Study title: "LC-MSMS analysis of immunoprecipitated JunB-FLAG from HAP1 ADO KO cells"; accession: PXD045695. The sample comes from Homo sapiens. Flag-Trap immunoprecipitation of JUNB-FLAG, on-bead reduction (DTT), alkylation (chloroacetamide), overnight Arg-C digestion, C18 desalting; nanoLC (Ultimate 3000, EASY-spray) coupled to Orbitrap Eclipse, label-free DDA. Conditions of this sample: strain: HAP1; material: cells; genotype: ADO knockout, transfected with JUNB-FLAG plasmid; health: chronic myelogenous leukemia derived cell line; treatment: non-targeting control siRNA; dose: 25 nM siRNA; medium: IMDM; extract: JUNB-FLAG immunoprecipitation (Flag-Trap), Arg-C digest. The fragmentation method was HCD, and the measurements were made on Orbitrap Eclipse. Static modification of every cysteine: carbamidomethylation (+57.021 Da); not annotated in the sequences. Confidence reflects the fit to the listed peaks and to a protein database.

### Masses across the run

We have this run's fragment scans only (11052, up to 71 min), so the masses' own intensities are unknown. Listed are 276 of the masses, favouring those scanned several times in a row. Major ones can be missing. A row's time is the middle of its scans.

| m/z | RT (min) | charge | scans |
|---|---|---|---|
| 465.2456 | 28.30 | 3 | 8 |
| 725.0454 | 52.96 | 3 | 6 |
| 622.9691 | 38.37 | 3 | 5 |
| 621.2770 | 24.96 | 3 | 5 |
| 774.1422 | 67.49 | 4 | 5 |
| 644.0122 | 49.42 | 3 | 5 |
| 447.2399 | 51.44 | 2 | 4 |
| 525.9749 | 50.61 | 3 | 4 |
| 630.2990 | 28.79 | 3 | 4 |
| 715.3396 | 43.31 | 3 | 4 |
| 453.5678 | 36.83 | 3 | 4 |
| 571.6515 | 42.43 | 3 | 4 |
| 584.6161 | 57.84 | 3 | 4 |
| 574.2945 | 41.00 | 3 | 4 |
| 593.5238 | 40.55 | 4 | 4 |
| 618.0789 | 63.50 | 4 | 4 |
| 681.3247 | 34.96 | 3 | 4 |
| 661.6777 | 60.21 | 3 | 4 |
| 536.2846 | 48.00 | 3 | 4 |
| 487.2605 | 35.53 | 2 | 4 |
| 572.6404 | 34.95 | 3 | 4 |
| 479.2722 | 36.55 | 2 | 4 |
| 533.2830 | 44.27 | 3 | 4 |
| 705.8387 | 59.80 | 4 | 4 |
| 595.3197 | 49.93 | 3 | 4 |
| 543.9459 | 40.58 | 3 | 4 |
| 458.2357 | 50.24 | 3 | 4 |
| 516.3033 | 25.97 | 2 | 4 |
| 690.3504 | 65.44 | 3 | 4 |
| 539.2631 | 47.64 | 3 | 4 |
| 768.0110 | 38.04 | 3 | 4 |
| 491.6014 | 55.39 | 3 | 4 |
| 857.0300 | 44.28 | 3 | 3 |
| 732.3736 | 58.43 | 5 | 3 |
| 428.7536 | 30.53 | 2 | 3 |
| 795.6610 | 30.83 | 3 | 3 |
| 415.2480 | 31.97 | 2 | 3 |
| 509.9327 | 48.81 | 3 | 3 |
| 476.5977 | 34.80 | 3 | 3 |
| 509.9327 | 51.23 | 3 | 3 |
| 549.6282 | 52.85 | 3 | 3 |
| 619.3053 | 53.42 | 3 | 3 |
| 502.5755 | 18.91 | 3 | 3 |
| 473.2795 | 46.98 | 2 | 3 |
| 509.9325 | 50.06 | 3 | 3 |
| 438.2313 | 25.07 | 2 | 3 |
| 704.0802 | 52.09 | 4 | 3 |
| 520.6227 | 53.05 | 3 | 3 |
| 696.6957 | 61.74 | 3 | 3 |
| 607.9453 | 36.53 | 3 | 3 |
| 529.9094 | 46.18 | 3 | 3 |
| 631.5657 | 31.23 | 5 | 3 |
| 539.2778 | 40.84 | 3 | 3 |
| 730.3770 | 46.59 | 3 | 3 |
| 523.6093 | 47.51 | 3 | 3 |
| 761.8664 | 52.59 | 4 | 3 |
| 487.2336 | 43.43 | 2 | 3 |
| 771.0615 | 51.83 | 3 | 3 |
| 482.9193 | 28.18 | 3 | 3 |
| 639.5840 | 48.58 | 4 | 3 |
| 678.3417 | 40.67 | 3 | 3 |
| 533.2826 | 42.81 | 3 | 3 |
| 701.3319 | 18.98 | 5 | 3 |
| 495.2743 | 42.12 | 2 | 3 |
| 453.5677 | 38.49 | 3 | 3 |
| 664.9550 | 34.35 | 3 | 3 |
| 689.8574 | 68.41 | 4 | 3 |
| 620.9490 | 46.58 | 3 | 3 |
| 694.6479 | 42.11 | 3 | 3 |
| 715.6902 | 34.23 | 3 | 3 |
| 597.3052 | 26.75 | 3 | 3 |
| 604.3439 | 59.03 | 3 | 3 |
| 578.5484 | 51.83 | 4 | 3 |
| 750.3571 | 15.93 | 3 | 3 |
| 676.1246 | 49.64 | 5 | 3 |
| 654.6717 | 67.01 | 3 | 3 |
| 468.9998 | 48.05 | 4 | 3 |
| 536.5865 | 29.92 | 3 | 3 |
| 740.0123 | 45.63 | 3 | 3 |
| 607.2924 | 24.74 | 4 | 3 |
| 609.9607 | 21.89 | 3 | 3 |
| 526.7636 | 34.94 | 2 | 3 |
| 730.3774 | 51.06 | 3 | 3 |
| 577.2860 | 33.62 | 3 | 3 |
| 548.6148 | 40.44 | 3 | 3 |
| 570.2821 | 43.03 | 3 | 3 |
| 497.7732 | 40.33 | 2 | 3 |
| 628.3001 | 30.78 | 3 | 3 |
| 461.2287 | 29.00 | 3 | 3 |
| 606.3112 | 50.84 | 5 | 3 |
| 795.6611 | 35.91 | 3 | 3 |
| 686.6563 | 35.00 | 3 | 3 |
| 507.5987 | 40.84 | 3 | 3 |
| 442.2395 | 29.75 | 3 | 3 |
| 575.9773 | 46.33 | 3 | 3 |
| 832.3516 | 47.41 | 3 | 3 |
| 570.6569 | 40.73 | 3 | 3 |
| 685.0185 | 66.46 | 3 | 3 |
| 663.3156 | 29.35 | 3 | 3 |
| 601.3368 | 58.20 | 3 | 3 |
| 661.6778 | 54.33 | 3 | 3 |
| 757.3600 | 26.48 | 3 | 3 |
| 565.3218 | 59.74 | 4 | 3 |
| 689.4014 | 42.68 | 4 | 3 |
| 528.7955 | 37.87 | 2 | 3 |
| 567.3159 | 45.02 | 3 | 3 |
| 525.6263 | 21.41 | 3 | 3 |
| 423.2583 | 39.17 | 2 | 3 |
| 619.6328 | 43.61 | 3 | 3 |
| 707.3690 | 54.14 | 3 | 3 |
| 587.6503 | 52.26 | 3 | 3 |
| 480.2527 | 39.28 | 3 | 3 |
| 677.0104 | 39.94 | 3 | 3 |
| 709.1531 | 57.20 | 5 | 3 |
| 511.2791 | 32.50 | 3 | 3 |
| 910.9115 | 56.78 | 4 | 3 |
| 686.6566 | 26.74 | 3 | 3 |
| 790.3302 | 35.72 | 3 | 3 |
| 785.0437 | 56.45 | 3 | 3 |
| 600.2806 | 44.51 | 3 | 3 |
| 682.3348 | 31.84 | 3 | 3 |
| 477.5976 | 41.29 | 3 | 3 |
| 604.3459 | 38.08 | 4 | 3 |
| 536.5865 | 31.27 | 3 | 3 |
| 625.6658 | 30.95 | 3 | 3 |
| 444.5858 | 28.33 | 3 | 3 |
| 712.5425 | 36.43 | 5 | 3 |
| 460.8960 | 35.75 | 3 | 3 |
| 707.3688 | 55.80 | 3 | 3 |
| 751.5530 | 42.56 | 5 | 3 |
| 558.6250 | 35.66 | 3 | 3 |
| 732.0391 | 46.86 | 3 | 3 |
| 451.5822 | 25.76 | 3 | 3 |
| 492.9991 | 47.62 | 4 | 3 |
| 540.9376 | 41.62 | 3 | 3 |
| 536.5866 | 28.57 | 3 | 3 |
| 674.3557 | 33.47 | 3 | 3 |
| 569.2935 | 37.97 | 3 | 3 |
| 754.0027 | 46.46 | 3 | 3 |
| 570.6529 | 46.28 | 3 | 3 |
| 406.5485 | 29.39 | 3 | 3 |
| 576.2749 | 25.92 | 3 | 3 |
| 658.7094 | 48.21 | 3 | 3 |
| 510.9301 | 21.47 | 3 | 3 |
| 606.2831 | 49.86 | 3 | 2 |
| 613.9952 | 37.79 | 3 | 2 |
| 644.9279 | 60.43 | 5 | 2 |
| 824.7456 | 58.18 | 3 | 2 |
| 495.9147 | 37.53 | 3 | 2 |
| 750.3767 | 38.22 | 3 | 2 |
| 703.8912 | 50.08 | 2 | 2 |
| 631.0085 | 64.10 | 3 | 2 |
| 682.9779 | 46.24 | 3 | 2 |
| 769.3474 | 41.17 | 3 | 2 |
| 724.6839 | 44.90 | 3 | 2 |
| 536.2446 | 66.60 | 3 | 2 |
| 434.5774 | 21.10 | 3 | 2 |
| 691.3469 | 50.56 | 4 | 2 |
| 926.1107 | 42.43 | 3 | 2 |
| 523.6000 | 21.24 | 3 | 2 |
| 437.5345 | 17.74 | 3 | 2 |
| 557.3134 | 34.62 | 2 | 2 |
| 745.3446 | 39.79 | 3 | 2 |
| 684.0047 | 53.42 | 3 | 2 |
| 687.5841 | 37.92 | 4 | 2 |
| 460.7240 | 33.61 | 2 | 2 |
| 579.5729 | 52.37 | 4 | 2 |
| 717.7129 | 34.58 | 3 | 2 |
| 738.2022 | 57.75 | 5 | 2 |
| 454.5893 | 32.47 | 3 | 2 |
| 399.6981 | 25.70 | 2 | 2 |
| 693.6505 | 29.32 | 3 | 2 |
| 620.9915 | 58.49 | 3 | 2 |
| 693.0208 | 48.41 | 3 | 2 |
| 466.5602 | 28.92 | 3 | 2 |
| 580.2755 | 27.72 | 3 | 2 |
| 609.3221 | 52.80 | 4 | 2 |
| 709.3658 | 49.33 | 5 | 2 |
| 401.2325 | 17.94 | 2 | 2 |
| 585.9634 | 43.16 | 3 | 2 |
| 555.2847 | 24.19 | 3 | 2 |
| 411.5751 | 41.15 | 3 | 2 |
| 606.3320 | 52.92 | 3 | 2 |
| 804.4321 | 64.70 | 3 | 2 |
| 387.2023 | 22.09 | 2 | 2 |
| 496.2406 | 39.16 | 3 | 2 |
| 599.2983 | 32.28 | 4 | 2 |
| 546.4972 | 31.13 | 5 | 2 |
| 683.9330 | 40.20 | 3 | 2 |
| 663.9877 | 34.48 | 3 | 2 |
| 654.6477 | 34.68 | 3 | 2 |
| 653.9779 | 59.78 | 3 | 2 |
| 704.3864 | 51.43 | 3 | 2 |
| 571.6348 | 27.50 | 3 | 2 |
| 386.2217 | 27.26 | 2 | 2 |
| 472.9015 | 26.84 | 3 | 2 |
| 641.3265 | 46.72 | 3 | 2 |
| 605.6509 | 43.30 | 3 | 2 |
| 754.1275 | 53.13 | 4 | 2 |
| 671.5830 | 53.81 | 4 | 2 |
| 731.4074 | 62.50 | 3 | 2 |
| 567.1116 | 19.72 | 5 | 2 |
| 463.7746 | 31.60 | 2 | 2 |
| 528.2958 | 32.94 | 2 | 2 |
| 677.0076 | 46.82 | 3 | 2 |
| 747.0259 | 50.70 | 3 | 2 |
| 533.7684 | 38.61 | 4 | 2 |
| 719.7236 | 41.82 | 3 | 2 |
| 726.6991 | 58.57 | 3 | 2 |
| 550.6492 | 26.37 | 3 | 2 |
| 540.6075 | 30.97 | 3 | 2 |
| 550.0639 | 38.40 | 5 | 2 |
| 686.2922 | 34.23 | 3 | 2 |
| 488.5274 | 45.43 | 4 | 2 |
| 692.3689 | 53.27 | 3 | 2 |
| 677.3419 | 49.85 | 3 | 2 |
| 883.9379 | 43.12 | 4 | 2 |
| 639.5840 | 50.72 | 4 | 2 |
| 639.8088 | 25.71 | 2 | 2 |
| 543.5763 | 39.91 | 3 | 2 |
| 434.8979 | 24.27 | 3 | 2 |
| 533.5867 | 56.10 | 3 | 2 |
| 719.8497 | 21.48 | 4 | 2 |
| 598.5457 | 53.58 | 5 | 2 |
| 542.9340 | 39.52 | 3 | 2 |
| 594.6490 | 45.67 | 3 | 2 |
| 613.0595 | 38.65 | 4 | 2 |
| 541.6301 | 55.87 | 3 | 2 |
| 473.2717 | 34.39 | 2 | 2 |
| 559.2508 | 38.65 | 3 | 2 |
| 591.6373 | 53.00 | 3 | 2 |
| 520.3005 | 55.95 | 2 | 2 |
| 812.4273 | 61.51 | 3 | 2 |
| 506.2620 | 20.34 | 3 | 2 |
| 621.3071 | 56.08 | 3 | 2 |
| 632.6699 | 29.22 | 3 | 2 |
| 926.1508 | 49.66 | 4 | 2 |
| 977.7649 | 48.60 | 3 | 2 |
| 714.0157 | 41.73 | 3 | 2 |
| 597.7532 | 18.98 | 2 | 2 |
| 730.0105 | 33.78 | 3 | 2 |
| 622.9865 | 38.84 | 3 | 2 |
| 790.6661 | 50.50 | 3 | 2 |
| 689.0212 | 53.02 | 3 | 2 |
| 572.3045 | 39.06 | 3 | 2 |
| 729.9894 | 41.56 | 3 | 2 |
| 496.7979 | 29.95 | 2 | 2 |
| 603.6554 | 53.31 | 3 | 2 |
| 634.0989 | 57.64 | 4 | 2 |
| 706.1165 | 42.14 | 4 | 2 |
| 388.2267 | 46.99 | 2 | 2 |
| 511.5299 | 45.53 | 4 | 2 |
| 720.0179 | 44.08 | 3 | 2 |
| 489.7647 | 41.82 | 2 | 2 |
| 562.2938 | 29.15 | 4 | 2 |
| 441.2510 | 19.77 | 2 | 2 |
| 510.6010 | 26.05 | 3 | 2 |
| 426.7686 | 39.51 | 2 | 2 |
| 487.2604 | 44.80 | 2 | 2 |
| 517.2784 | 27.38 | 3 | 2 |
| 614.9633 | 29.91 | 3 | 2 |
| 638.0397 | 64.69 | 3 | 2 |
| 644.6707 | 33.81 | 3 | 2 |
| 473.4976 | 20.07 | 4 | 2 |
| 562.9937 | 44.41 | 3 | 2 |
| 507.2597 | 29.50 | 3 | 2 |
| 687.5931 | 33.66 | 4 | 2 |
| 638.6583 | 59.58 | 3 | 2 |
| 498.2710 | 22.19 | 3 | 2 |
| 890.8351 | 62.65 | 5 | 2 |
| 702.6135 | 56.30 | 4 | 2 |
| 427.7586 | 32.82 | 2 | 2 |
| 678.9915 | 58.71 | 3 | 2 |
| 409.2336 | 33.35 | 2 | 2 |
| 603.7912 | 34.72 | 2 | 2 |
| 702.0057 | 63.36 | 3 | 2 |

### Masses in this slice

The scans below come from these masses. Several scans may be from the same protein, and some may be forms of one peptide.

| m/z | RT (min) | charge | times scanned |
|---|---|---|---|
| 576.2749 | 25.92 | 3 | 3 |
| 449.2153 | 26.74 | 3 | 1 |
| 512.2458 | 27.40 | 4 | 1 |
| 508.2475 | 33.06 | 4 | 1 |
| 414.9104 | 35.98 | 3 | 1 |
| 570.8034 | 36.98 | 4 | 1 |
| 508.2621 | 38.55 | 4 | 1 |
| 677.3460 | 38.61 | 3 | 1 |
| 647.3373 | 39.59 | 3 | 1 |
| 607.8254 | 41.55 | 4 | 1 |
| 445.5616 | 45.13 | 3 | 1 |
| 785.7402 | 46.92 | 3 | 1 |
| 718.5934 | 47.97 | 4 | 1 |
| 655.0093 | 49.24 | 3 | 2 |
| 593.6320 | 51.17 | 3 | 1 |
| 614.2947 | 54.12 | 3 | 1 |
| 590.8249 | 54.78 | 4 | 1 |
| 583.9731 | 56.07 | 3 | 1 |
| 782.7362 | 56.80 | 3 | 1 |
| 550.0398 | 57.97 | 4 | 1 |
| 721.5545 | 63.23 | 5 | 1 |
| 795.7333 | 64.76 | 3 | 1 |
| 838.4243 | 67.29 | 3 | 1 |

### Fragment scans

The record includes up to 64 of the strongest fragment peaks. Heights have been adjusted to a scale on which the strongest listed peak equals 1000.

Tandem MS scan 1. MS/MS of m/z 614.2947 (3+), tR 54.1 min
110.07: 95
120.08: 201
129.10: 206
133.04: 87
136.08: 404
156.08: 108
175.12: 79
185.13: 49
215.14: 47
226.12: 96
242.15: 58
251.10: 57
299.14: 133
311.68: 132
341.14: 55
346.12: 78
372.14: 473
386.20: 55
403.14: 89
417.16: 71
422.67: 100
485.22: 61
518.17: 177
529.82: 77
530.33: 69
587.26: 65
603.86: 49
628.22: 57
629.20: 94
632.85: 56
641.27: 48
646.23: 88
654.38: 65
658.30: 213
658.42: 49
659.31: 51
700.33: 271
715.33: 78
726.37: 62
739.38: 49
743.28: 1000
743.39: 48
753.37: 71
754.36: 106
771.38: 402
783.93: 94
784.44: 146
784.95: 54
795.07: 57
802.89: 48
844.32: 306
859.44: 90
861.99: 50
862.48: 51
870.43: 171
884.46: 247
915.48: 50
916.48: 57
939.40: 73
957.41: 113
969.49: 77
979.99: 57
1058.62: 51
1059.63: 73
Peptide call: AGLCGQALLLTPQDCSH
Chance of being right: 99%
Assigned peaks: 110.07 = immonium H, 133.04 = immonium C(cam), 156.08 = y1+, 185.13 = internal AL, 215.14 = internal LT, 226.12 = internal PQ, 242.15 = b3+, 341.14 = internal PQD, 346.12 = internal CGQ, 372.14 = y6++, 403.14 = y3+, 417.16 = internal CGQA, 422.67 = y7++, 518.17 = y4+, 587.26 = b6+, 628.22 = y5-H2O+, 629.20 = y5-NH3+, 641.27 = b7-NH3+, 646.23 = y5+, 658.30 = b7+, 743.28 = y6+, 753.37 = b8-H2O+, 754.36 = b8-NH3+, 771.38 = b8+, 844.32 = y7+, 884.46 = b9+, 939.40 = y8-H2O+, 957.41 = y8+

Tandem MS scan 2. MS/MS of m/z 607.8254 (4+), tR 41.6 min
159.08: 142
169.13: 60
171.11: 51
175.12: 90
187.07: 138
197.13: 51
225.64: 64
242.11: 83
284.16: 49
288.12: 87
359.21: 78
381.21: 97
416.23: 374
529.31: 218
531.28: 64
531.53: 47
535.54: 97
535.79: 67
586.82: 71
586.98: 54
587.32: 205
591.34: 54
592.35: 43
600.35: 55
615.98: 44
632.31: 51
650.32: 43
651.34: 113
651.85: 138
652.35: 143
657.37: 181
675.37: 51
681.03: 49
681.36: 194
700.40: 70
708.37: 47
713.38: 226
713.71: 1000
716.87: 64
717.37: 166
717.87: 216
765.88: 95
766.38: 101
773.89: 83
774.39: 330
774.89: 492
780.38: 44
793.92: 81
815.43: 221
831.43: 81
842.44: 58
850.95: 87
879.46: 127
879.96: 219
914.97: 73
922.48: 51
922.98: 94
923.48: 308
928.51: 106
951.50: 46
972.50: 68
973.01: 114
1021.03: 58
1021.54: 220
Peptide call: RTELSIDISSKQVENAGAIGPSR
Chance of being right: 99%
Assigned peaks: 175.12 = y1+, 242.11 = internal GPS, 359.21 = y3+, 416.23 = y4+, 529.31 = y5+, 535.79 = y11++, 587.32 = b5+, 600.35 = y6+, 657.37 = y7+, 681.36 = y20+++, 700.40 = b6+, 793.92 = b14++, 815.43 = b7+, 842.44 = y9+, 850.95 = b15++, 914.97 = b17++, 928.51 = b8+, 1021.54 = y20++

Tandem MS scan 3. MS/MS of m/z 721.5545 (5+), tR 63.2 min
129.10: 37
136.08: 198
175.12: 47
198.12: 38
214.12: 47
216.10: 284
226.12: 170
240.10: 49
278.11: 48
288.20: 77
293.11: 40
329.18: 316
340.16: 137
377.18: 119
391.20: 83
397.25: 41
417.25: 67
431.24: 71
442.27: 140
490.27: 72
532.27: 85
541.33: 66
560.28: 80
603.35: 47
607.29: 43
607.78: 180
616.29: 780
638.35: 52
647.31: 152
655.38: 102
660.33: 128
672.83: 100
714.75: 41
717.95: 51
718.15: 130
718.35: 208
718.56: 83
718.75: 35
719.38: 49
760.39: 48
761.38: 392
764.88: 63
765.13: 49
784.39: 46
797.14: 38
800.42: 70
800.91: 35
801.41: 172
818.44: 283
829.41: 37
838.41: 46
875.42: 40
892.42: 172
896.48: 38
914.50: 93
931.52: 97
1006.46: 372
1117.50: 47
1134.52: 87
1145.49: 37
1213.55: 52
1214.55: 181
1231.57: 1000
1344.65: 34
Peptide call: QQYESVAAKNLQEAEEWYKSKFADLSEAANR
Chance of being right: 60%
Assigned peaks: 136.08 = immonium Y, 175.12 = y1+, 240.10 = b2-NH3+, 431.24 = y4+, 560.28 = y5+, 647.31 = y6+, 717.95 = parent-H2O^5, 718.15 = parent-NH3^5, 760.39 = y7+, 875.42 = y8+
Likely also present: TNLIVNYLPQNMTQDELR, 3+, precursor 721.37. Ions: 216.10 = b2+, 288.20 = y2+, 329.18 = b3+, 417.25 = y3+, 442.27 = b4+, 532.27 = y4+, 541.33 = b5+, 655.38 = b6+, 660.33 = y5+, 761.38 = y6+, 818.44 = b7+, 892.42 = y7+, 931.52 = b8+, 1006.46 = y8+, 1134.52 = y9+, 1231.57 = y10+, 1344.65 = y11+

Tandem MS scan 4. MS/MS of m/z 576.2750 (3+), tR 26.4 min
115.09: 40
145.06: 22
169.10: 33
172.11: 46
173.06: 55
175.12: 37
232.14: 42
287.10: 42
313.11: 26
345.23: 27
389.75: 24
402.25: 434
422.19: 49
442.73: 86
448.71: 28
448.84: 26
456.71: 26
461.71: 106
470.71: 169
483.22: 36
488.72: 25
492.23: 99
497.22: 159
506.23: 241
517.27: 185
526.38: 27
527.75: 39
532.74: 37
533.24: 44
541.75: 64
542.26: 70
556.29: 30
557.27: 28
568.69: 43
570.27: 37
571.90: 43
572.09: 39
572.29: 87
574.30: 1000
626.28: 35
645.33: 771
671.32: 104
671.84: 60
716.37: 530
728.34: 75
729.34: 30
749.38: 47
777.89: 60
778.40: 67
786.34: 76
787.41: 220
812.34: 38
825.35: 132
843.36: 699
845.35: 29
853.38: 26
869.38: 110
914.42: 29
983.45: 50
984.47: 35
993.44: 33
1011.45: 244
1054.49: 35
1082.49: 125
Peptide call: DGGGVRDEGPAAAGDGLGR
Chance of being right: 99%
Assigned peaks: 145.06 = a2+, 169.10 = internal PA, 173.06 = b2+, 175.12 = y1+, 232.14 = y2+, 287.10 = b4+, 345.23 = y3+, 402.25 = y4+, 422.19 = b9++, 442.73 = y10++, 461.71 = b10-H2O++, 470.71 = b10++, 483.22 = internal PAAAGD, 497.22 = b11-H2O++, 506.23 = b11++, 517.27 = y5+, 532.74 = b12-H2O++, 533.24 = b12-H2O++ M+1, 541.75 = b12++, 556.29 = y6-H2O+, 557.27 = y6-NH3+, 570.27 = parent-H2O+++, 574.30 = y6+, 645.33 = y7+, 716.37 = y8+, 749.38 = y16++, 777.89 = y17++, 786.34 = b8+, 787.41 = y9+, 825.35 = b9-H2O+, 843.36 = b9+, 983.45 = a11+, 993.44 = b11-H2O+, 1011.45 = b11+, 1054.49 = a12+, 1082.49 = b12+

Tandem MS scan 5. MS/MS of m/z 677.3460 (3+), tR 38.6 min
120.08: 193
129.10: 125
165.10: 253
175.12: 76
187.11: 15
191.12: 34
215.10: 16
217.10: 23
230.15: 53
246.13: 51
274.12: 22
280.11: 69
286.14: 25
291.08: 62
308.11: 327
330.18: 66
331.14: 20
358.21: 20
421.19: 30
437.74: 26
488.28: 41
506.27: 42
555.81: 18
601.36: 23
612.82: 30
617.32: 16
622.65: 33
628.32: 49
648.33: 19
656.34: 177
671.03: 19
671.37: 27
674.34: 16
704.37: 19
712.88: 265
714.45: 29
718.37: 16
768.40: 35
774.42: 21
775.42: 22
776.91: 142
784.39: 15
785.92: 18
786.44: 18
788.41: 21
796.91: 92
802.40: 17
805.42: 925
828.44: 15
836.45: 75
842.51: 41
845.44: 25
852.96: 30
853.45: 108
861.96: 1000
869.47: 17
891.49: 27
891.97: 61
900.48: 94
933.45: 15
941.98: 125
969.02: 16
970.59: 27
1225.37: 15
Peptide call: FCLGQLSNVHRTEAIER
Chance of being right: 99%
Assigned peaks: 120.08 = immonium F, 175.12 = y1+, 246.13 = internal CL-CO, 274.12 = internal CL, 280.11 = a2+, 308.11 = b2+, 331.14 = internal CLG, 421.19 = b3+, 437.74 = y7++, 488.28 = y4+, 506.27 = y8++, 555.81 = y9++, 612.82 = y10++, 617.32 = y5+, 628.32 = y16+++, 656.34 = y11++, 704.37 = y12-NH3++, 712.88 = y12++, 718.37 = y6+, 768.40 = y13-NH3++, 776.91 = y13++, 796.91 = y14-NH3++, 805.42 = y14++, 852.96 = y15-H2O++, 853.45 = y15-NH3++, 861.96 = y15++, 941.98 = y16++

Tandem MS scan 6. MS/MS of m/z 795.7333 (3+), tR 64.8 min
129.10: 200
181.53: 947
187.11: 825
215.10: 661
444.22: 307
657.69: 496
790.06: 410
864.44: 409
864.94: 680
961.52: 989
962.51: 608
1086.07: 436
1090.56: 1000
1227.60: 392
Peptide call: DVSDLKALANMHESLEWLASR
Chance of being right: 90%
Assigned peaks: 187.11 = a2+, 215.10 = b2+, 790.06 = parent-NH3+++, 864.44 = y15++, 864.94 = y15++ M+1, 961.52 = y8+, 1086.07 = y19++, 1090.56 = y9+, 1227.60 = y10+

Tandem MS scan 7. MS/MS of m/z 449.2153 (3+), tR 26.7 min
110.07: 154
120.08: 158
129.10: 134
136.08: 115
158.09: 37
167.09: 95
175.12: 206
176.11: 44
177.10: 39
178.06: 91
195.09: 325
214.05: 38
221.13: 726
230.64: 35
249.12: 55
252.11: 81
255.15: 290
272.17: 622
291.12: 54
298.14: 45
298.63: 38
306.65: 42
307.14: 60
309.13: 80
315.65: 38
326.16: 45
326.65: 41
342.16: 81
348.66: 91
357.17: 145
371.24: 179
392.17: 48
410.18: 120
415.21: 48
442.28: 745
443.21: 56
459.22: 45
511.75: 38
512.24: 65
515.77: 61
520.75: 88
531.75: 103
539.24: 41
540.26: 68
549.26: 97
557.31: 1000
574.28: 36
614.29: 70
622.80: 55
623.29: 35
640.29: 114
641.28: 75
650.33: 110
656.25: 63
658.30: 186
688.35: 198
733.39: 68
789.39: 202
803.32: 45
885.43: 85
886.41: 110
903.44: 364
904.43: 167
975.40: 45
Peptide call: TFGHNTMDAVPR
Chance of being right: 99%
Assigned peaks: 110.07 = immonium H, 120.08 = immonium F, 158.09 = y1-NH3+, 167.09 = internal GH-CO, 175.12 = y1+, 195.09 = internal GH, 221.13 = a2+, 249.12 = b2+, 252.11 = internal HN, 255.15 = y2-NH3+, 272.17 = y2+, 309.13 = internal GHN, 342.16 = internal FGH, 371.24 = y3+, 410.18 = internal GHNT, 415.21 = a4+, 442.28 = y4+, 443.21 = b4+, 511.75 = y9-H2O++, 512.24 = y9-NH3++, 520.75 = y9++, 539.24 = b5-H2O+, 540.26 = y10-H2O++, 549.26 = y10++, 557.31 = y5+, 614.29 = y11-NH3++, 622.80 = y11++, 640.29 = b6-H2O+, 658.30 = b6+, 688.35 = y6+, 789.39 = y7+, 885.43 = y8-H2O+, 886.41 = y8-NH3+, 903.44 = y8+, 975.40 = b9+

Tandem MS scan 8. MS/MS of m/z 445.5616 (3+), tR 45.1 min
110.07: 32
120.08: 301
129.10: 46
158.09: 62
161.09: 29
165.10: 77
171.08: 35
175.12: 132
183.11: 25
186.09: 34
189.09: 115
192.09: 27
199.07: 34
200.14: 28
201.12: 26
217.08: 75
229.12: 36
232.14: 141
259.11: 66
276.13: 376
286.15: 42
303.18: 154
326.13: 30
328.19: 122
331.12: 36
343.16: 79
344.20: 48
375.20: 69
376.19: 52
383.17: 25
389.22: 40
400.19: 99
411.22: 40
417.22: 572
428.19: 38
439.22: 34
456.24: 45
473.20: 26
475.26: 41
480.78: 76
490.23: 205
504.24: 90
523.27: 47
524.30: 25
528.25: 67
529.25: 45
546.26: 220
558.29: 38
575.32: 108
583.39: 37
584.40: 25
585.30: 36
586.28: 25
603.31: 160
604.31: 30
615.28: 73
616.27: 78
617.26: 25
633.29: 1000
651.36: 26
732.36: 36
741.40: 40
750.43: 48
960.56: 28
Peptide call: FQVDLVSENAGR
Chance of being right: 99%
Assigned peaks: 120.08 = immonium F, 158.09 = y1-NH3+, 175.12 = y1+, 186.09 = internal NA, 189.09 = internal SE-CO, 199.07 = internal SE-H2O, 201.12 = internal DL-CO, 217.08 = internal SE, 229.12 = internal DL, 232.14 = y2+, 259.11 = b2-NH3+, 276.13 = b2+, 286.15 = y3-NH3+, 303.18 = y3+, 328.19 = internal VDL, 331.12 = internal SEN, 343.16 = internal QVD, 375.20 = b3+, 400.19 = y4-NH3+, 417.22 = y4+, 456.24 = internal QVDL, 490.23 = b4+, 528.25 = y5-H2O+, 546.26 = y5+, 575.32 = a5+, 585.30 = b5-H2O+, 586.28 = b5-NH3+, 603.31 = b5+, 615.28 = y6-H2O+, 616.27 = y6-NH3+, 633.29 = y6+, 732.36 = y7+

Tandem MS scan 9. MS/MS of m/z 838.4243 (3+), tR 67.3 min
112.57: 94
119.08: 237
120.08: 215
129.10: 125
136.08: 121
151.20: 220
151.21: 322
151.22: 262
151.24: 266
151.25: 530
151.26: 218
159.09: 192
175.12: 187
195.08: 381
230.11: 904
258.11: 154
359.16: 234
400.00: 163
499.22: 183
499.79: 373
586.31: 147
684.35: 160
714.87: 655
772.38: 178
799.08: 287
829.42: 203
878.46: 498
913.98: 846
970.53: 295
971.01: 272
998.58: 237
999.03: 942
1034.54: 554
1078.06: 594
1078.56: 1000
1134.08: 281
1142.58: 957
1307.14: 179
Peptide call: TQESAGLAVIDWEDWRPVWVR
Chance of being right: 99%
Assigned peaks: 159.09 = immonium W, 175.12 = y1+, 230.11 = b2+, 258.11 = internal QE, 359.16 = b3+, 499.22 = b5-H2O+, 499.79 = y7++, 714.87 = y10++, 772.38 = y11++, 878.46 = y13++, 913.98 = y14++, 970.53 = b10+, 998.58 = y7+, 999.03 = y16++, 1034.54 = y17++, 1078.06 = y18++, 1078.56 = y18++ M+1, 1134.08 = y19-NH3++, 1142.58 = y19++

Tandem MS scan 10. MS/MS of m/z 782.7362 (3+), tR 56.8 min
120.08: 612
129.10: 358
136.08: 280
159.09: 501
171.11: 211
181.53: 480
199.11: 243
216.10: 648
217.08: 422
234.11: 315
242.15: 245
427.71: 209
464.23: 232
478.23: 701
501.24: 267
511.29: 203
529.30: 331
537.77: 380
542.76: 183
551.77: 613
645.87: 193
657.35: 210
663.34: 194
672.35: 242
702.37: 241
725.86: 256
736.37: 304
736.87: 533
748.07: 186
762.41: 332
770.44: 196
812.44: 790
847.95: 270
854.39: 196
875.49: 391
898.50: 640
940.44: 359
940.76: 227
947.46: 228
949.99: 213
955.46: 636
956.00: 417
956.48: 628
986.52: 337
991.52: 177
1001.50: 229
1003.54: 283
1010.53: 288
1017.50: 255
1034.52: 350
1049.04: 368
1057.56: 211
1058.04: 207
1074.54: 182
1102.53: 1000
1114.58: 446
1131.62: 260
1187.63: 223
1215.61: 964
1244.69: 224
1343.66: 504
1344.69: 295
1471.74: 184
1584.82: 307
Peptide call: TPEDERNLFIQQIKEGTLQS
Chance of being right: 90%
Assigned peaks: 120.08 = immonium F, 171.11 = a2+, 199.11 = b2+, 216.10 = y2-H2O+, 217.08 = y2-NH3+, 234.11 = y2+, 242.15 = internal IQ, 478.23 = b8++, 542.76 = b9-H2O++, 551.77 = b9++, 663.34 = b11-H2O++, 672.35 = b11++, 736.37 = b12++, 736.87 = b12++ M+1, 762.41 = y7+, 847.95 = b14-H2O++, 875.49 = y8+, 949.99 = b16++, 955.46 = b8+, 986.52 = y9-NH3+, 991.52 = b17-H2O++, 1003.54 = y9+, 1074.54 = y18++, 1102.53 = b9+, 1114.58 = y10-NH3+, 1131.62 = y10+, 1215.61 = b10+, 1244.69 = y11+, 1343.66 = b11+, 1471.74 = b12+, 1584.82 = b13+

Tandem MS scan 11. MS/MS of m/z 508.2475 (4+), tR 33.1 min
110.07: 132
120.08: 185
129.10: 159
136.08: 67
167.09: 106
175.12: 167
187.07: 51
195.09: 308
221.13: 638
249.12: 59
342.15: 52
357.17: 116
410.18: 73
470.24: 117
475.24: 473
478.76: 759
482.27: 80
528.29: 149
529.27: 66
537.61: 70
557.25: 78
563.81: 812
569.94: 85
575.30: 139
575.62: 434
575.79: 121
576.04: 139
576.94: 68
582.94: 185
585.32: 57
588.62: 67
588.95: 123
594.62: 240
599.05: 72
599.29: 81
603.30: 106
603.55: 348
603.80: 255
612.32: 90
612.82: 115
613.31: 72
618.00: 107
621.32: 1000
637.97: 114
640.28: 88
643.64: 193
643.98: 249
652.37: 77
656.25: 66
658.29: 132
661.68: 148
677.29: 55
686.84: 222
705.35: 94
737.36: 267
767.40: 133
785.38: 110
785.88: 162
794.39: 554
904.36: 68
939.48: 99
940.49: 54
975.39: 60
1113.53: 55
Against scan 7, the neutral mass is about 684.34 Da heavier. Shared peaks include scan 7's b2+, b6+, b9+ and y1+.
Peptide call: TFGHNTMDAVPRIDHYR
Chance of being right: 99%
Assigned peaks: 110.07 = immonium H, 120.08 = immonium F, 136.08 = immonium Y, 167.09 = internal GH-CO, 175.12 = y1+, 187.07 = internal DA, 195.09 = internal GH, 221.13 = a2+, 249.12 = b2+, 342.15 = internal FGH, 410.18 = internal GHNT, 470.24 = y7-NH3++, 475.24 = y3+, 478.76 = y7++, 482.27 = internal PRID, 528.29 = y8++, 557.25 = b5+, 563.81 = y9++, 575.62 = y14+++, 594.62 = y15+++, 612.32 = y10-H2O++, 612.82 = y10-H2O++ M+1, 621.32 = y10++, 640.28 = b6-H2O+, 643.64 = y16+++, 643.98 = y16+++ M+1, 658.29 = b6+, 686.84 = y11++, 737.36 = y12++, 785.38 = y13-H2O++, 785.88 = y13-NH3++, 794.39 = y13++, 904.36 = b8+, 939.48 = y7-NH3+, 975.39 = b9+

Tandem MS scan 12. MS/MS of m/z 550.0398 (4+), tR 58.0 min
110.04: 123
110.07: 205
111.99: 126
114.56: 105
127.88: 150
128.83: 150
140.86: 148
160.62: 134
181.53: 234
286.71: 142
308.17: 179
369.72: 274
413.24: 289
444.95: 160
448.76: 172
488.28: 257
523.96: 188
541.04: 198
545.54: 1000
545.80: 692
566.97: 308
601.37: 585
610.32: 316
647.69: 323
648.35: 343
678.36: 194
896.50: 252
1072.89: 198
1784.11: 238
Peptide call: QQLEERFADLAASHLEAIR
Chance of being right: 90%
Assigned peaks: 110.07 = immonium H, 369.72 = y6++, 413.24 = y7++, 448.76 = y8++, 488.28 = y4+, 523.96 = y14+++, 545.54 = parent-H2O++++, 545.80 = parent-NH3++++, 566.97 = y15+++, 601.37 = y5+, 647.69 = y17+++, 896.50 = y8+

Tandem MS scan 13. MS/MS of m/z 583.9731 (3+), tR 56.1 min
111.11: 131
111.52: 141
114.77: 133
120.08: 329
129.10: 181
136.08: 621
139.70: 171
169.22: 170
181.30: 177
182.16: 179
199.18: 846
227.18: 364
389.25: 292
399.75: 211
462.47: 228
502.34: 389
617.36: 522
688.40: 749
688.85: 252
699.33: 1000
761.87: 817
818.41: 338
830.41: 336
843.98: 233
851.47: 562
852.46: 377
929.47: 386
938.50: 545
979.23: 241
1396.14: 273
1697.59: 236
Peptide call: RNAWGNLSYADLITR
Chance of being right: 99%
Assigned peaks: 136.08 = immonium Y, 199.18 = internal LI-CO, 227.18 = internal LI, 389.25 = y3+, 502.34 = y4+, 617.36 = y5+, 688.40 = y6+, 699.33 = b6+, 851.47 = y7+, 938.50 = y8+

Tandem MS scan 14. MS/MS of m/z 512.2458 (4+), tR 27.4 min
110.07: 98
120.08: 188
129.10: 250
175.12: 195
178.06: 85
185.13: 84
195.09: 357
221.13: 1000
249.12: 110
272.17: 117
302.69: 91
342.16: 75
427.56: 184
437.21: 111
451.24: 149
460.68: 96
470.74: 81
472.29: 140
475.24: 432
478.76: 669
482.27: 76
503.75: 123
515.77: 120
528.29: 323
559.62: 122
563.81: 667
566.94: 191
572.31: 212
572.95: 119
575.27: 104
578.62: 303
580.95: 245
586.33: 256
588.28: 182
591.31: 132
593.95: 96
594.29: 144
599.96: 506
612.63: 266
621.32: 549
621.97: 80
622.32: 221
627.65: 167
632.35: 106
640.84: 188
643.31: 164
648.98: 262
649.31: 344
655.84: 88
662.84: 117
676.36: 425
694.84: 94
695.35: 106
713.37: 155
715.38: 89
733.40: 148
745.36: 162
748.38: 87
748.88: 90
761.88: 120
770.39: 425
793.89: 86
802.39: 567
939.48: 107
Relative to scan 11, the neutral mass is about 15.99 Da heavier. Recurring here: that scan's b2+, y1+, y3+, y7++, y8++, y9++ and y10++. Moved by the same mass, divided by the ion's charge: scan 11's y11++ to 694.84, y12++ to 745.36, y13++ to 802.39, y14+++ to 580.95, y15+++ to 599.96.
Peptide call: TFGHNTM[Oxidation]DAVPRIDHYR
Chance of being right: 99%
Assigned peaks: 110.07 = immonium H, 120.08 = immonium F, 175.12 = y1+, 195.09 = internal GH, 221.13 = a2+, 249.12 = b2+, 342.16 = internal FGH, 460.68 = b8++, 475.24 = y3+, 478.76 = y7++, 482.27 = internal PRID, 528.29 = y8++, 563.81 = y9++, 580.95 = y14+++, 599.96 = y15+++, 621.32 = y10++, 648.98 = y16+++, 649.31 = y16+++ M+1, 662.84 = y11-CH4SO++, 694.84 = y11++, 695.35 = y11++ M+1, 713.37 = y12-CH4SO++, 745.36 = y12++, 770.39 = y13-CH4SO++, 802.39 = y13++, 939.48 = y7-NH3+

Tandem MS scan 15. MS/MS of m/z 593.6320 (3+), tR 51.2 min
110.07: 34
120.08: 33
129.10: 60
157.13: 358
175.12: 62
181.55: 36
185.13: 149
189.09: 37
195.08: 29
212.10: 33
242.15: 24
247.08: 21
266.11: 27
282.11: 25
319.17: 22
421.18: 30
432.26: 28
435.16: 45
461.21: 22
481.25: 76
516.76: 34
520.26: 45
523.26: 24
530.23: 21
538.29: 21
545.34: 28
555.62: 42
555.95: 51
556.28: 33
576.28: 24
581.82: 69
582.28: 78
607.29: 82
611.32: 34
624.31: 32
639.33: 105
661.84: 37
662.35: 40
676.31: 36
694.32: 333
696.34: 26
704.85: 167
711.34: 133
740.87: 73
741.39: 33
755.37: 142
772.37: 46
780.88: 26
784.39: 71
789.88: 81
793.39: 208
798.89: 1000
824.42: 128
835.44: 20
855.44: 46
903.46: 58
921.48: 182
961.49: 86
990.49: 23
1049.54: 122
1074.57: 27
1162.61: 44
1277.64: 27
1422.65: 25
Peptide call: NPSASTFLHLSTNSFR
Chance of being right: 99%
Assigned peaks: 110.07 = immonium H, 120.08 = immonium F, 175.12 = y1+, 195.08 = b2-NH3+, 212.10 = b2+, 282.11 = b3-NH3+, 481.25 = y8++, 523.26 = y4+, 555.62 = y15+++, 555.95 = y15+++ M+1, 607.29 = y5-NH3+, 611.32 = y10++, 624.31 = y5+, 661.84 = y11++, 662.35 = y11++ M+1, 694.32 = y6-NH3+, 696.34 = y12-H2O++, 711.34 = y6+, 740.87 = y13++, 784.39 = y14++, 824.42 = y7+, 961.49 = y8+, 1074.57 = y9+

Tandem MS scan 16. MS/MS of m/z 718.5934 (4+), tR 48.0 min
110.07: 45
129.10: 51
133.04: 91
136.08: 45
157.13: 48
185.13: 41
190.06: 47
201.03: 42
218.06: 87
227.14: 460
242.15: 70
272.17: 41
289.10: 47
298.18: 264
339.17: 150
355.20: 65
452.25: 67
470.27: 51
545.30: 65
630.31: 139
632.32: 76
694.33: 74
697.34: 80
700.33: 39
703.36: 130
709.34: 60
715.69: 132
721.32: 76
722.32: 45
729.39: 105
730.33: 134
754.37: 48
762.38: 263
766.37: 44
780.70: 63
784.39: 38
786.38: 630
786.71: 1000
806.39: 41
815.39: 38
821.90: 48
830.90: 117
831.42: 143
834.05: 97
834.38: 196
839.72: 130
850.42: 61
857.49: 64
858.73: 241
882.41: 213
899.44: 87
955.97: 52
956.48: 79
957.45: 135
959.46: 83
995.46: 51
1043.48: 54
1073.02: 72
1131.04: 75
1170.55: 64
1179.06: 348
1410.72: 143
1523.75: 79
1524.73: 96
Peptide call: [Acetyl]-ALAGCPDSFLHHPYYQDKVEQTPR
Chance of being right: 99%
Assigned peaks: 110.07 = immonium H, 133.04 = immonium C(cam), 136.08 = immonium Y, 157.13 = internal LA-CO, 185.13 = internal LA, 190.06 = internal GC-CO, 218.06 = internal GC, 227.14 = b2+, 242.15 = internal LAG, 272.17 = y2+, 289.10 = internal AGC, 298.18 = b3+, 355.20 = b4+, 632.32 = y10++, 715.69 = y17+++, 729.39 = y6+, 762.38 = y12++, 786.38 = y19+++, 786.71 = y19+++ M+1, 821.90 = y13-H2O++, 830.90 = y13++, 839.72 = y20+++, 857.49 = y7+, 858.73 = y21+++, 882.41 = y22+++, 899.44 = y14++, 955.97 = y15++, 956.48 = y15++ M+1, 1073.02 = y17++, 1170.55 = y19-NH3++, 1179.06 = y19++, 1523.75 = y12+

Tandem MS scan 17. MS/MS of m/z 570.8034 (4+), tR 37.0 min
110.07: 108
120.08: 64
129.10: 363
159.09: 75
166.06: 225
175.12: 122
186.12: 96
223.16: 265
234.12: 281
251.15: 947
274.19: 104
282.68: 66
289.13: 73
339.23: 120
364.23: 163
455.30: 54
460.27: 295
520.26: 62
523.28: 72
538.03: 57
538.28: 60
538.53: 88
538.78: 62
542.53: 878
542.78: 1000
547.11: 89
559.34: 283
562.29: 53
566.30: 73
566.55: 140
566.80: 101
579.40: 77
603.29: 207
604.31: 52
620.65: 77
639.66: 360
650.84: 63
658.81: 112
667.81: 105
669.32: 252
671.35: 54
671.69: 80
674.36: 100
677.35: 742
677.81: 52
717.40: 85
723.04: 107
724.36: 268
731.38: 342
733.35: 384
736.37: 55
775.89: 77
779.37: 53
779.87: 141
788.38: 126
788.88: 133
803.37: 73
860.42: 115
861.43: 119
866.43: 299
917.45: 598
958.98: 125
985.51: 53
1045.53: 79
Peptide call: LHIGKGVQLECKGEGDVWVR
Chance of being right: 99%
Assigned peaks: 110.07 = immonium H, 159.09 = immonium W, 175.12 = y1+, 186.12 = internal GK, 223.16 = a2+, 251.15 = b2+, 274.19 = y2+, 289.13 = internal CK, 364.23 = b3+, 460.27 = y3+, 523.28 = y9++, 542.53 = y19++++, 542.78 = y19++++ M+1, 559.34 = y4+, 566.30 = parent-H2O++++, 566.55 = parent-NH3++++, 566.80 = parent-NH3++++ M+1, 603.29 = y10++, 620.65 = y16+++, 639.66 = y17+++, 658.81 = y11-H2O++, 667.81 = y11++, 674.36 = y5+, 677.35 = y18+++, 723.04 = y19+++, 724.36 = y12++, 731.38 = y6+, 779.37 = y13-H2O++, 779.87 = y13-NH3++, 788.38 = y13++, 788.88 = y13++ M+1, 860.42 = y7+, 861.43 = b16++, 866.43 = y15++, 917.45 = y8+, 958.98 = y17++, 1045.53 = y9+

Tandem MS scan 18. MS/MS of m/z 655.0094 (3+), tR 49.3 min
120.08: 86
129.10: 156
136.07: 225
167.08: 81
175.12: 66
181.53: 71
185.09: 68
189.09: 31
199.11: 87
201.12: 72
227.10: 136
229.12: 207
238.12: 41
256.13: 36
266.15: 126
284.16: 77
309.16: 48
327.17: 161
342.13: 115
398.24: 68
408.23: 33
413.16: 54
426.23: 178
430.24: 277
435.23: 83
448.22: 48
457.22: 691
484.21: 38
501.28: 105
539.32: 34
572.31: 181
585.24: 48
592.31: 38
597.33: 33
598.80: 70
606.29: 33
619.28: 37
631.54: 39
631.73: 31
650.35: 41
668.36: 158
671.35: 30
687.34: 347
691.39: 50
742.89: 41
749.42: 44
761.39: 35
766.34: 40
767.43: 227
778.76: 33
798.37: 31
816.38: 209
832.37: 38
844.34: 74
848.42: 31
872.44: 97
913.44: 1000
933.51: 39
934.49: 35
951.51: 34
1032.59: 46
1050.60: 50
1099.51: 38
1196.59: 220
Peptide call: VELPGTAVPSVPEDAAPASR
Chance of being right: 99%
Assigned peaks: 167.08 = internal PS-H2O, 175.12 = y1+, 185.09 = internal PS, 199.11 = internal PE-CO, 201.12 = a2+, 227.10 = internal PE, 229.12 = b2+, 238.12 = internal PGT-H2O, 256.13 = internal PGT, 266.15 = internal VPS-H2O, 284.16 = internal VPS, 327.17 = internal PGTA, 342.13 = internal PED, 413.16 = internal PEDA, 426.23 = internal PGTAV, 430.24 = y4+, 448.22 = y9-H2O++, 457.22 = y9++, 484.21 = internal PEDAA, 501.28 = y5+, 572.31 = y6+, 597.33 = b6+, 598.80 = y12++, 650.35 = b7-H2O+, 668.36 = b7+, 687.34 = y7+, 749.42 = b8-H2O+, 767.43 = b8+, 798.37 = y8-H2O+, 816.38 = y8+, 913.44 = y9+, 933.51 = b10-H2O+, 951.51 = b10+, 1196.59 = y12+

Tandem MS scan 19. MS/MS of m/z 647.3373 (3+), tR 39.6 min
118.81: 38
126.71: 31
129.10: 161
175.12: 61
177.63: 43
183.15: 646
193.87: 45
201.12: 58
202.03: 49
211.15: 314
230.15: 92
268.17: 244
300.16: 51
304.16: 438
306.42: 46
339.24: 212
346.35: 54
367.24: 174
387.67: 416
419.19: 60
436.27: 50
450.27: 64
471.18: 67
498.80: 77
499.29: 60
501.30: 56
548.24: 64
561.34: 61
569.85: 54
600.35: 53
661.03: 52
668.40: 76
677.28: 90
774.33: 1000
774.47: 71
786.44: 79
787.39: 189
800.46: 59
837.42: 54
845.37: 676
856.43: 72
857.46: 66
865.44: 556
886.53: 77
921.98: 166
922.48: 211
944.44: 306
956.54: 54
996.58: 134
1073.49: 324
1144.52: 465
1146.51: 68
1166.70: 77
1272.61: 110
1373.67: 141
Peptide call: PLGVSITKAEVAPEEDER
Chance of being right: 99%
Assigned peaks: 175.12 = y1+, 183.15 = a2+, 201.12 = internal SI, 211.15 = b2+, 230.15 = internal TK, 268.17 = b3+, 300.16 = internal AEV, 304.16 = y2+, 339.24 = a4+, 367.24 = b4+, 387.67 = y6++, 419.19 = y3+, 436.27 = b5-H2O+, 471.18 = internal PEED, 498.80 = b10++, 548.24 = y4+, 668.40 = b7+, 677.28 = y5+, 774.33 = y6+, 787.39 = y14++, 845.37 = y7+, 856.43 = y16-H2O++, 865.44 = y16++, 921.98 = y17++, 922.48 = y17++ M+1, 944.44 = y8+, 996.58 = b10+, 1073.49 = y9+, 1144.52 = y10+, 1166.70 = b12+, 1272.61 = y11+, 1373.67 = y12+

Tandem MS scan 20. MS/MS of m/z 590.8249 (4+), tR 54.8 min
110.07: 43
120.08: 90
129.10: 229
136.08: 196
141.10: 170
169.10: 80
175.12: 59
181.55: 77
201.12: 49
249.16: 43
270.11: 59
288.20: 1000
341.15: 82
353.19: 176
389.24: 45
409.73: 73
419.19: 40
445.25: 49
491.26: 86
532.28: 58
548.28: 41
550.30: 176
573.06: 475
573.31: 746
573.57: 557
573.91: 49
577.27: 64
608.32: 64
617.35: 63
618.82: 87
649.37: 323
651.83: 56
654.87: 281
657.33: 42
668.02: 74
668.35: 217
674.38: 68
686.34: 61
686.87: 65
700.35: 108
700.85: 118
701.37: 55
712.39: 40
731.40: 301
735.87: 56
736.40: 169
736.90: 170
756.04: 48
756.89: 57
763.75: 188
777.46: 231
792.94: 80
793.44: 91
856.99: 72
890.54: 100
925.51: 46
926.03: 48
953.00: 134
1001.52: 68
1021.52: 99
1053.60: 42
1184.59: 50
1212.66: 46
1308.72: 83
Peptide call: APGDAVHKIYPSAYIKVFDLR
Chance of being right: 99%
Assigned peaks: 110.07 = immonium H, 120.08 = immonium F, 136.08 = immonium Y, 141.10 = a2+, 169.10 = b2+, 175.12 = y1+, 270.11 = internal PGD, 288.20 = y2+, 341.15 = b4+, 389.24 = y6++, 419.19 = internal YPSA, 445.25 = b9++, 491.26 = y12+++, 532.28 = y4-H2O+, 550.30 = y4+, 573.06 = y20++++, 573.31 = y20++++ M+1, 573.57 = y20++++ M+2, 577.27 = internal PGDAVH, 617.35 = y15+++, 618.82 = b12++, 649.37 = y5+, 654.87 = y11++, 712.39 = y18+++, 731.40 = y19+++, 735.87 = b14++, 736.40 = y12++, 736.90 = y12++ M+1, 763.75 = y20+++, 777.46 = y6+, 792.94 = y13++, 793.44 = y13++ M+1, 856.99 = y14++, 890.54 = y7+, 925.51 = y15++, 1053.60 = y8+, 1308.72 = y11+

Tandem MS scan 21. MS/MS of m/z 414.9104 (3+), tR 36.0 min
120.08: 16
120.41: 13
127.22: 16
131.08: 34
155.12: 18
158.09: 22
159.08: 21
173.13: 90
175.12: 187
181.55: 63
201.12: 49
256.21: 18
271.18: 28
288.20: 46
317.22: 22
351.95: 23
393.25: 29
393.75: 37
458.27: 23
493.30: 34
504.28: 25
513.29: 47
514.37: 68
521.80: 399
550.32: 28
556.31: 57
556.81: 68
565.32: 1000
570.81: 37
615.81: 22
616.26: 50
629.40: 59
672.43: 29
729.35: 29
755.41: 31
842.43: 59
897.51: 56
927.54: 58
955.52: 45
Peptide call: LSGAERDLLLR
Chance of being right: 99%
Assigned peaks: 158.09 = y1-NH3+, 173.13 = a2+, 175.12 = y1+, 201.12 = b2+, 271.18 = y2-NH3+, 288.20 = y2+, 393.25 = y6++, 513.29 = y9-NH3++, 514.37 = y4+, 521.80 = y9++, 556.31 = y10-H2O++, 556.81 = y10-NH3++, 565.32 = y10++, 629.40 = y5+, 729.35 = b7+, 842.43 = b8+, 897.51 = y7-NH3+, 955.52 = b9+

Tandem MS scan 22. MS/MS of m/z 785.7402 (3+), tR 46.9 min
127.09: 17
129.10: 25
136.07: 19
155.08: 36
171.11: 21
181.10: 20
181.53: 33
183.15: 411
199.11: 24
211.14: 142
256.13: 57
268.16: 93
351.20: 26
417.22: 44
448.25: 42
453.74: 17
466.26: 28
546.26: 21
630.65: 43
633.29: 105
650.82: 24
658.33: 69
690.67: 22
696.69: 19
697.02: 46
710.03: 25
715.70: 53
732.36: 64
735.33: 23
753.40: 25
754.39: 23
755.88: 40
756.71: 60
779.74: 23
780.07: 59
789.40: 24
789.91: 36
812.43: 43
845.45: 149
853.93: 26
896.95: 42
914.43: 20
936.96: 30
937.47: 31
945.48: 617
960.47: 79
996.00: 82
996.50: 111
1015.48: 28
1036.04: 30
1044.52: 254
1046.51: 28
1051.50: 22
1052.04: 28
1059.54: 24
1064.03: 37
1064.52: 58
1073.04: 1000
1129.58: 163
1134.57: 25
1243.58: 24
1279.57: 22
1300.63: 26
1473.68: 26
Against scan 8, this peptide measures about 1020.54 Da heavier. The peaks in common include that scan's y4+, y5+, y6+ and y7+.
Peptide call: PLGPTPSQSRFQVDLVSENAGR
Chance of being right: 99%
Assigned peaks: 127.09 = internal GP-CO, 155.08 = internal GP, 171.11 = internal LG, 181.10 = internal PT-H2O, 183.15 = a2+, 199.11 = internal PT, 211.14 = b2+, 256.13 = internal GPT, 268.16 = b3+, 417.22 = y4+, 448.25 = b5-H2O+, 466.26 = b5+, 546.26 = y5+, 633.29 = y6+, 696.69 = y19+++, 715.70 = y20+++, 732.36 = y7+, 755.88 = b14++, 779.74 = parent-H2O+++, 780.07 = parent-NH3+++, 789.40 = y14++, 789.91 = y14++ M+1, 812.43 = b15++, 845.45 = y8+, 896.95 = y16++, 936.96 = y17-NH3++, 945.48 = y17++, 960.47 = y9+, 996.00 = y18++, 996.50 = y18++ M+1, 1044.52 = y19++, 1059.54 = y10+, 1064.03 = y20-H2O++, 1064.52 = y20-NH3++, 1073.04 = y20++, 1129.58 = y21++

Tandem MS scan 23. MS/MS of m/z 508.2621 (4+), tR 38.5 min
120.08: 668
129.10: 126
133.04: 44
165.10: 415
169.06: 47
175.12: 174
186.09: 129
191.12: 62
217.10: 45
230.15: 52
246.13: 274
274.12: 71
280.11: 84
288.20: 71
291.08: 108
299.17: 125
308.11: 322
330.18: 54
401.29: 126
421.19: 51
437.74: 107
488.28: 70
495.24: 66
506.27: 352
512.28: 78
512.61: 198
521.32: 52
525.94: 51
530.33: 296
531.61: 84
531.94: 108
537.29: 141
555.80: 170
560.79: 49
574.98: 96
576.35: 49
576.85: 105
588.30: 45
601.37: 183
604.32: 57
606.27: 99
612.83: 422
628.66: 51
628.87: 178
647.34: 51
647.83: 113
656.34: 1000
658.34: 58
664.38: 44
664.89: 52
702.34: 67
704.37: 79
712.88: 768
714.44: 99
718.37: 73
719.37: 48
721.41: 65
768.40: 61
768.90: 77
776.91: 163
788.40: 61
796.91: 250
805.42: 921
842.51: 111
The same neutral mass as scan 5, in a different charge state and at about the same time. Shared peaks include that scan's y7++, y8++, y9++, y10++, y11++, y12++, y13++ and y14++.
Peptide call: FCLGQLSNVHRTEAIER
Chance of being right: 99%
Assigned peaks: 120.08 = immonium F, 133.04 = immonium C(cam), 175.12 = y1+, 186.09 = internal GQ, 246.13 = internal CL-CO, 274.12 = internal CL, 280.11 = a2+, 299.17 = internal LGQ, 308.11 = b2+, 421.19 = b3+, 437.74 = y7++, 488.28 = y4+, 506.27 = y8++, 537.29 = y14+++, 555.80 = y9++, 574.98 = y15+++, 604.32 = y10-NH3++, 606.27 = b5+, 612.83 = y10++, 647.34 = y11-H2O++, 647.83 = b11-H2O++, 656.34 = y11++, 704.37 = y12-NH3++, 712.88 = y12++, 718.37 = y6+, 768.40 = y13-NH3++, 768.90 = y13-NH3++ M+1, 776.91 = y13++, 796.91 = y14-NH3++, 805.42 = y14++
Likely also present: TKQTENASQAKQLAELLR, 4+, precursor 508.03. Ions: 230.15 = b2+, 288.20 = y2+, 401.29 = y3+, 530.33 = y4+, 588.30 = b5+, 601.37 = y5+, 702.34 = b6+, 842.51 = y7+

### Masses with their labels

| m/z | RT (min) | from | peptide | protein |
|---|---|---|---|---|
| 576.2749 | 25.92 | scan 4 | DGGGVRDEGPAAAGDGLGR | SLC12A2 |
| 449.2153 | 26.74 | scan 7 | TFGHNTMDAVPR | SLC12A2 |
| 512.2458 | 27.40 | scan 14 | TFGHNTM[Oxidation]DAVPRIDHYR | SLC12A2 |
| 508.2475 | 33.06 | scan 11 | TFGHNTMDAVPRIDHYR | SLC12A2 |
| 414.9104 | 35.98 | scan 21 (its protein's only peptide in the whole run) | LSGAERDLLLR | KBTBD11 (rests on one peptide) |
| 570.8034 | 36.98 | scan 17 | LHIGKGVQLECKGEGDVWVR | SMAD4 |
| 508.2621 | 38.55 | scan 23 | FCLGQLSNVHRTEAIER | SMAD4 |
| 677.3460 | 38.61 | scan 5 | FCLGQLSNVHRTEAIER | SMAD4 |
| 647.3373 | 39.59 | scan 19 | PLGVSITKAEVAPEEDER | ATF3 |
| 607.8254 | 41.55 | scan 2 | RTELSIDISSKQVENAGAIGPSR | SEPTIN9 |
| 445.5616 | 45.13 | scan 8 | FQVDLVSENAGR | SLC12A2 |
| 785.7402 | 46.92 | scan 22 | PLGPTPSQSRFQVDLVSENAGR | SLC12A2 |
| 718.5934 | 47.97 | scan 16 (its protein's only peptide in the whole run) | [Acetyl]-ALAGCPDSFLHHPYYQDKVEQTPR | GRB10 (rests on one peptide) |
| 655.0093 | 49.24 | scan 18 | VELPGTAVPSVPEDAAPASR | SLC12A2 |
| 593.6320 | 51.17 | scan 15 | NPSASTFLHLSTNSFR | HYAL2 |
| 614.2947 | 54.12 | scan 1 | AGLCGQALLLTPQDCSH | ACTMAP |
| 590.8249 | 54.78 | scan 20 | APGDAVHKIYPSAYIKVFDLR | SMAD4 |
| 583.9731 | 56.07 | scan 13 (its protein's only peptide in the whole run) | RNAWGNLSYADLITR | FOXO3B (or a close relative) (rests on one peptide) |
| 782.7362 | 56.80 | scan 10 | TPEDERNLFIQQIKEGTLQS | ATF3 |
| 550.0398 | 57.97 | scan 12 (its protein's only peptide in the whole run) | QQLEERFADLAASHLEAIR | TUSC1 (rests on one peptide) |
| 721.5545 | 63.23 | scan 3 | QQYESVAAKNLQEAEEWYKSKFADLSEAANR (uncertain) | VIM, if the peptide is right |
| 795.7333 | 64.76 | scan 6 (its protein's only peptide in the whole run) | DVSDLKALANMHESLEWLASR | EXOC4 (rests on one peptide) |
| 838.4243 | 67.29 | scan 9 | TQESAGLAVIDWEDWRPVWVR | HYAL2 |

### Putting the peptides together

- Scans 4, 7, 8, 11, 14, 18 and 22: 6 peptides of Solute carrier family 12 member 2 (SLC12A2, P55011). These scans cover residues 32-92 and 212-228 of its 1212 residues.
- Scans 5, 17, 20 and 23: 3 peptides of Mothers against decapentaplegic homolog 4 (SMAD4, Q13485). These scans cover residues 362-378, 381-400 and 421-441 of its 552 residues.
- Scans 9 and 15: 2 peptides of Hyaluronidase-2 (HYAL2, Q12891). These scans cover residues 123-143 and 380-395 of its 473 residues.
- Scans 10 and 19: 2 peptides of Cyclic AMP-dependent transcription factor ATF-3 (ATF3, P18847). These scans cover residues 71-88 and 162-181 of its 181 residues.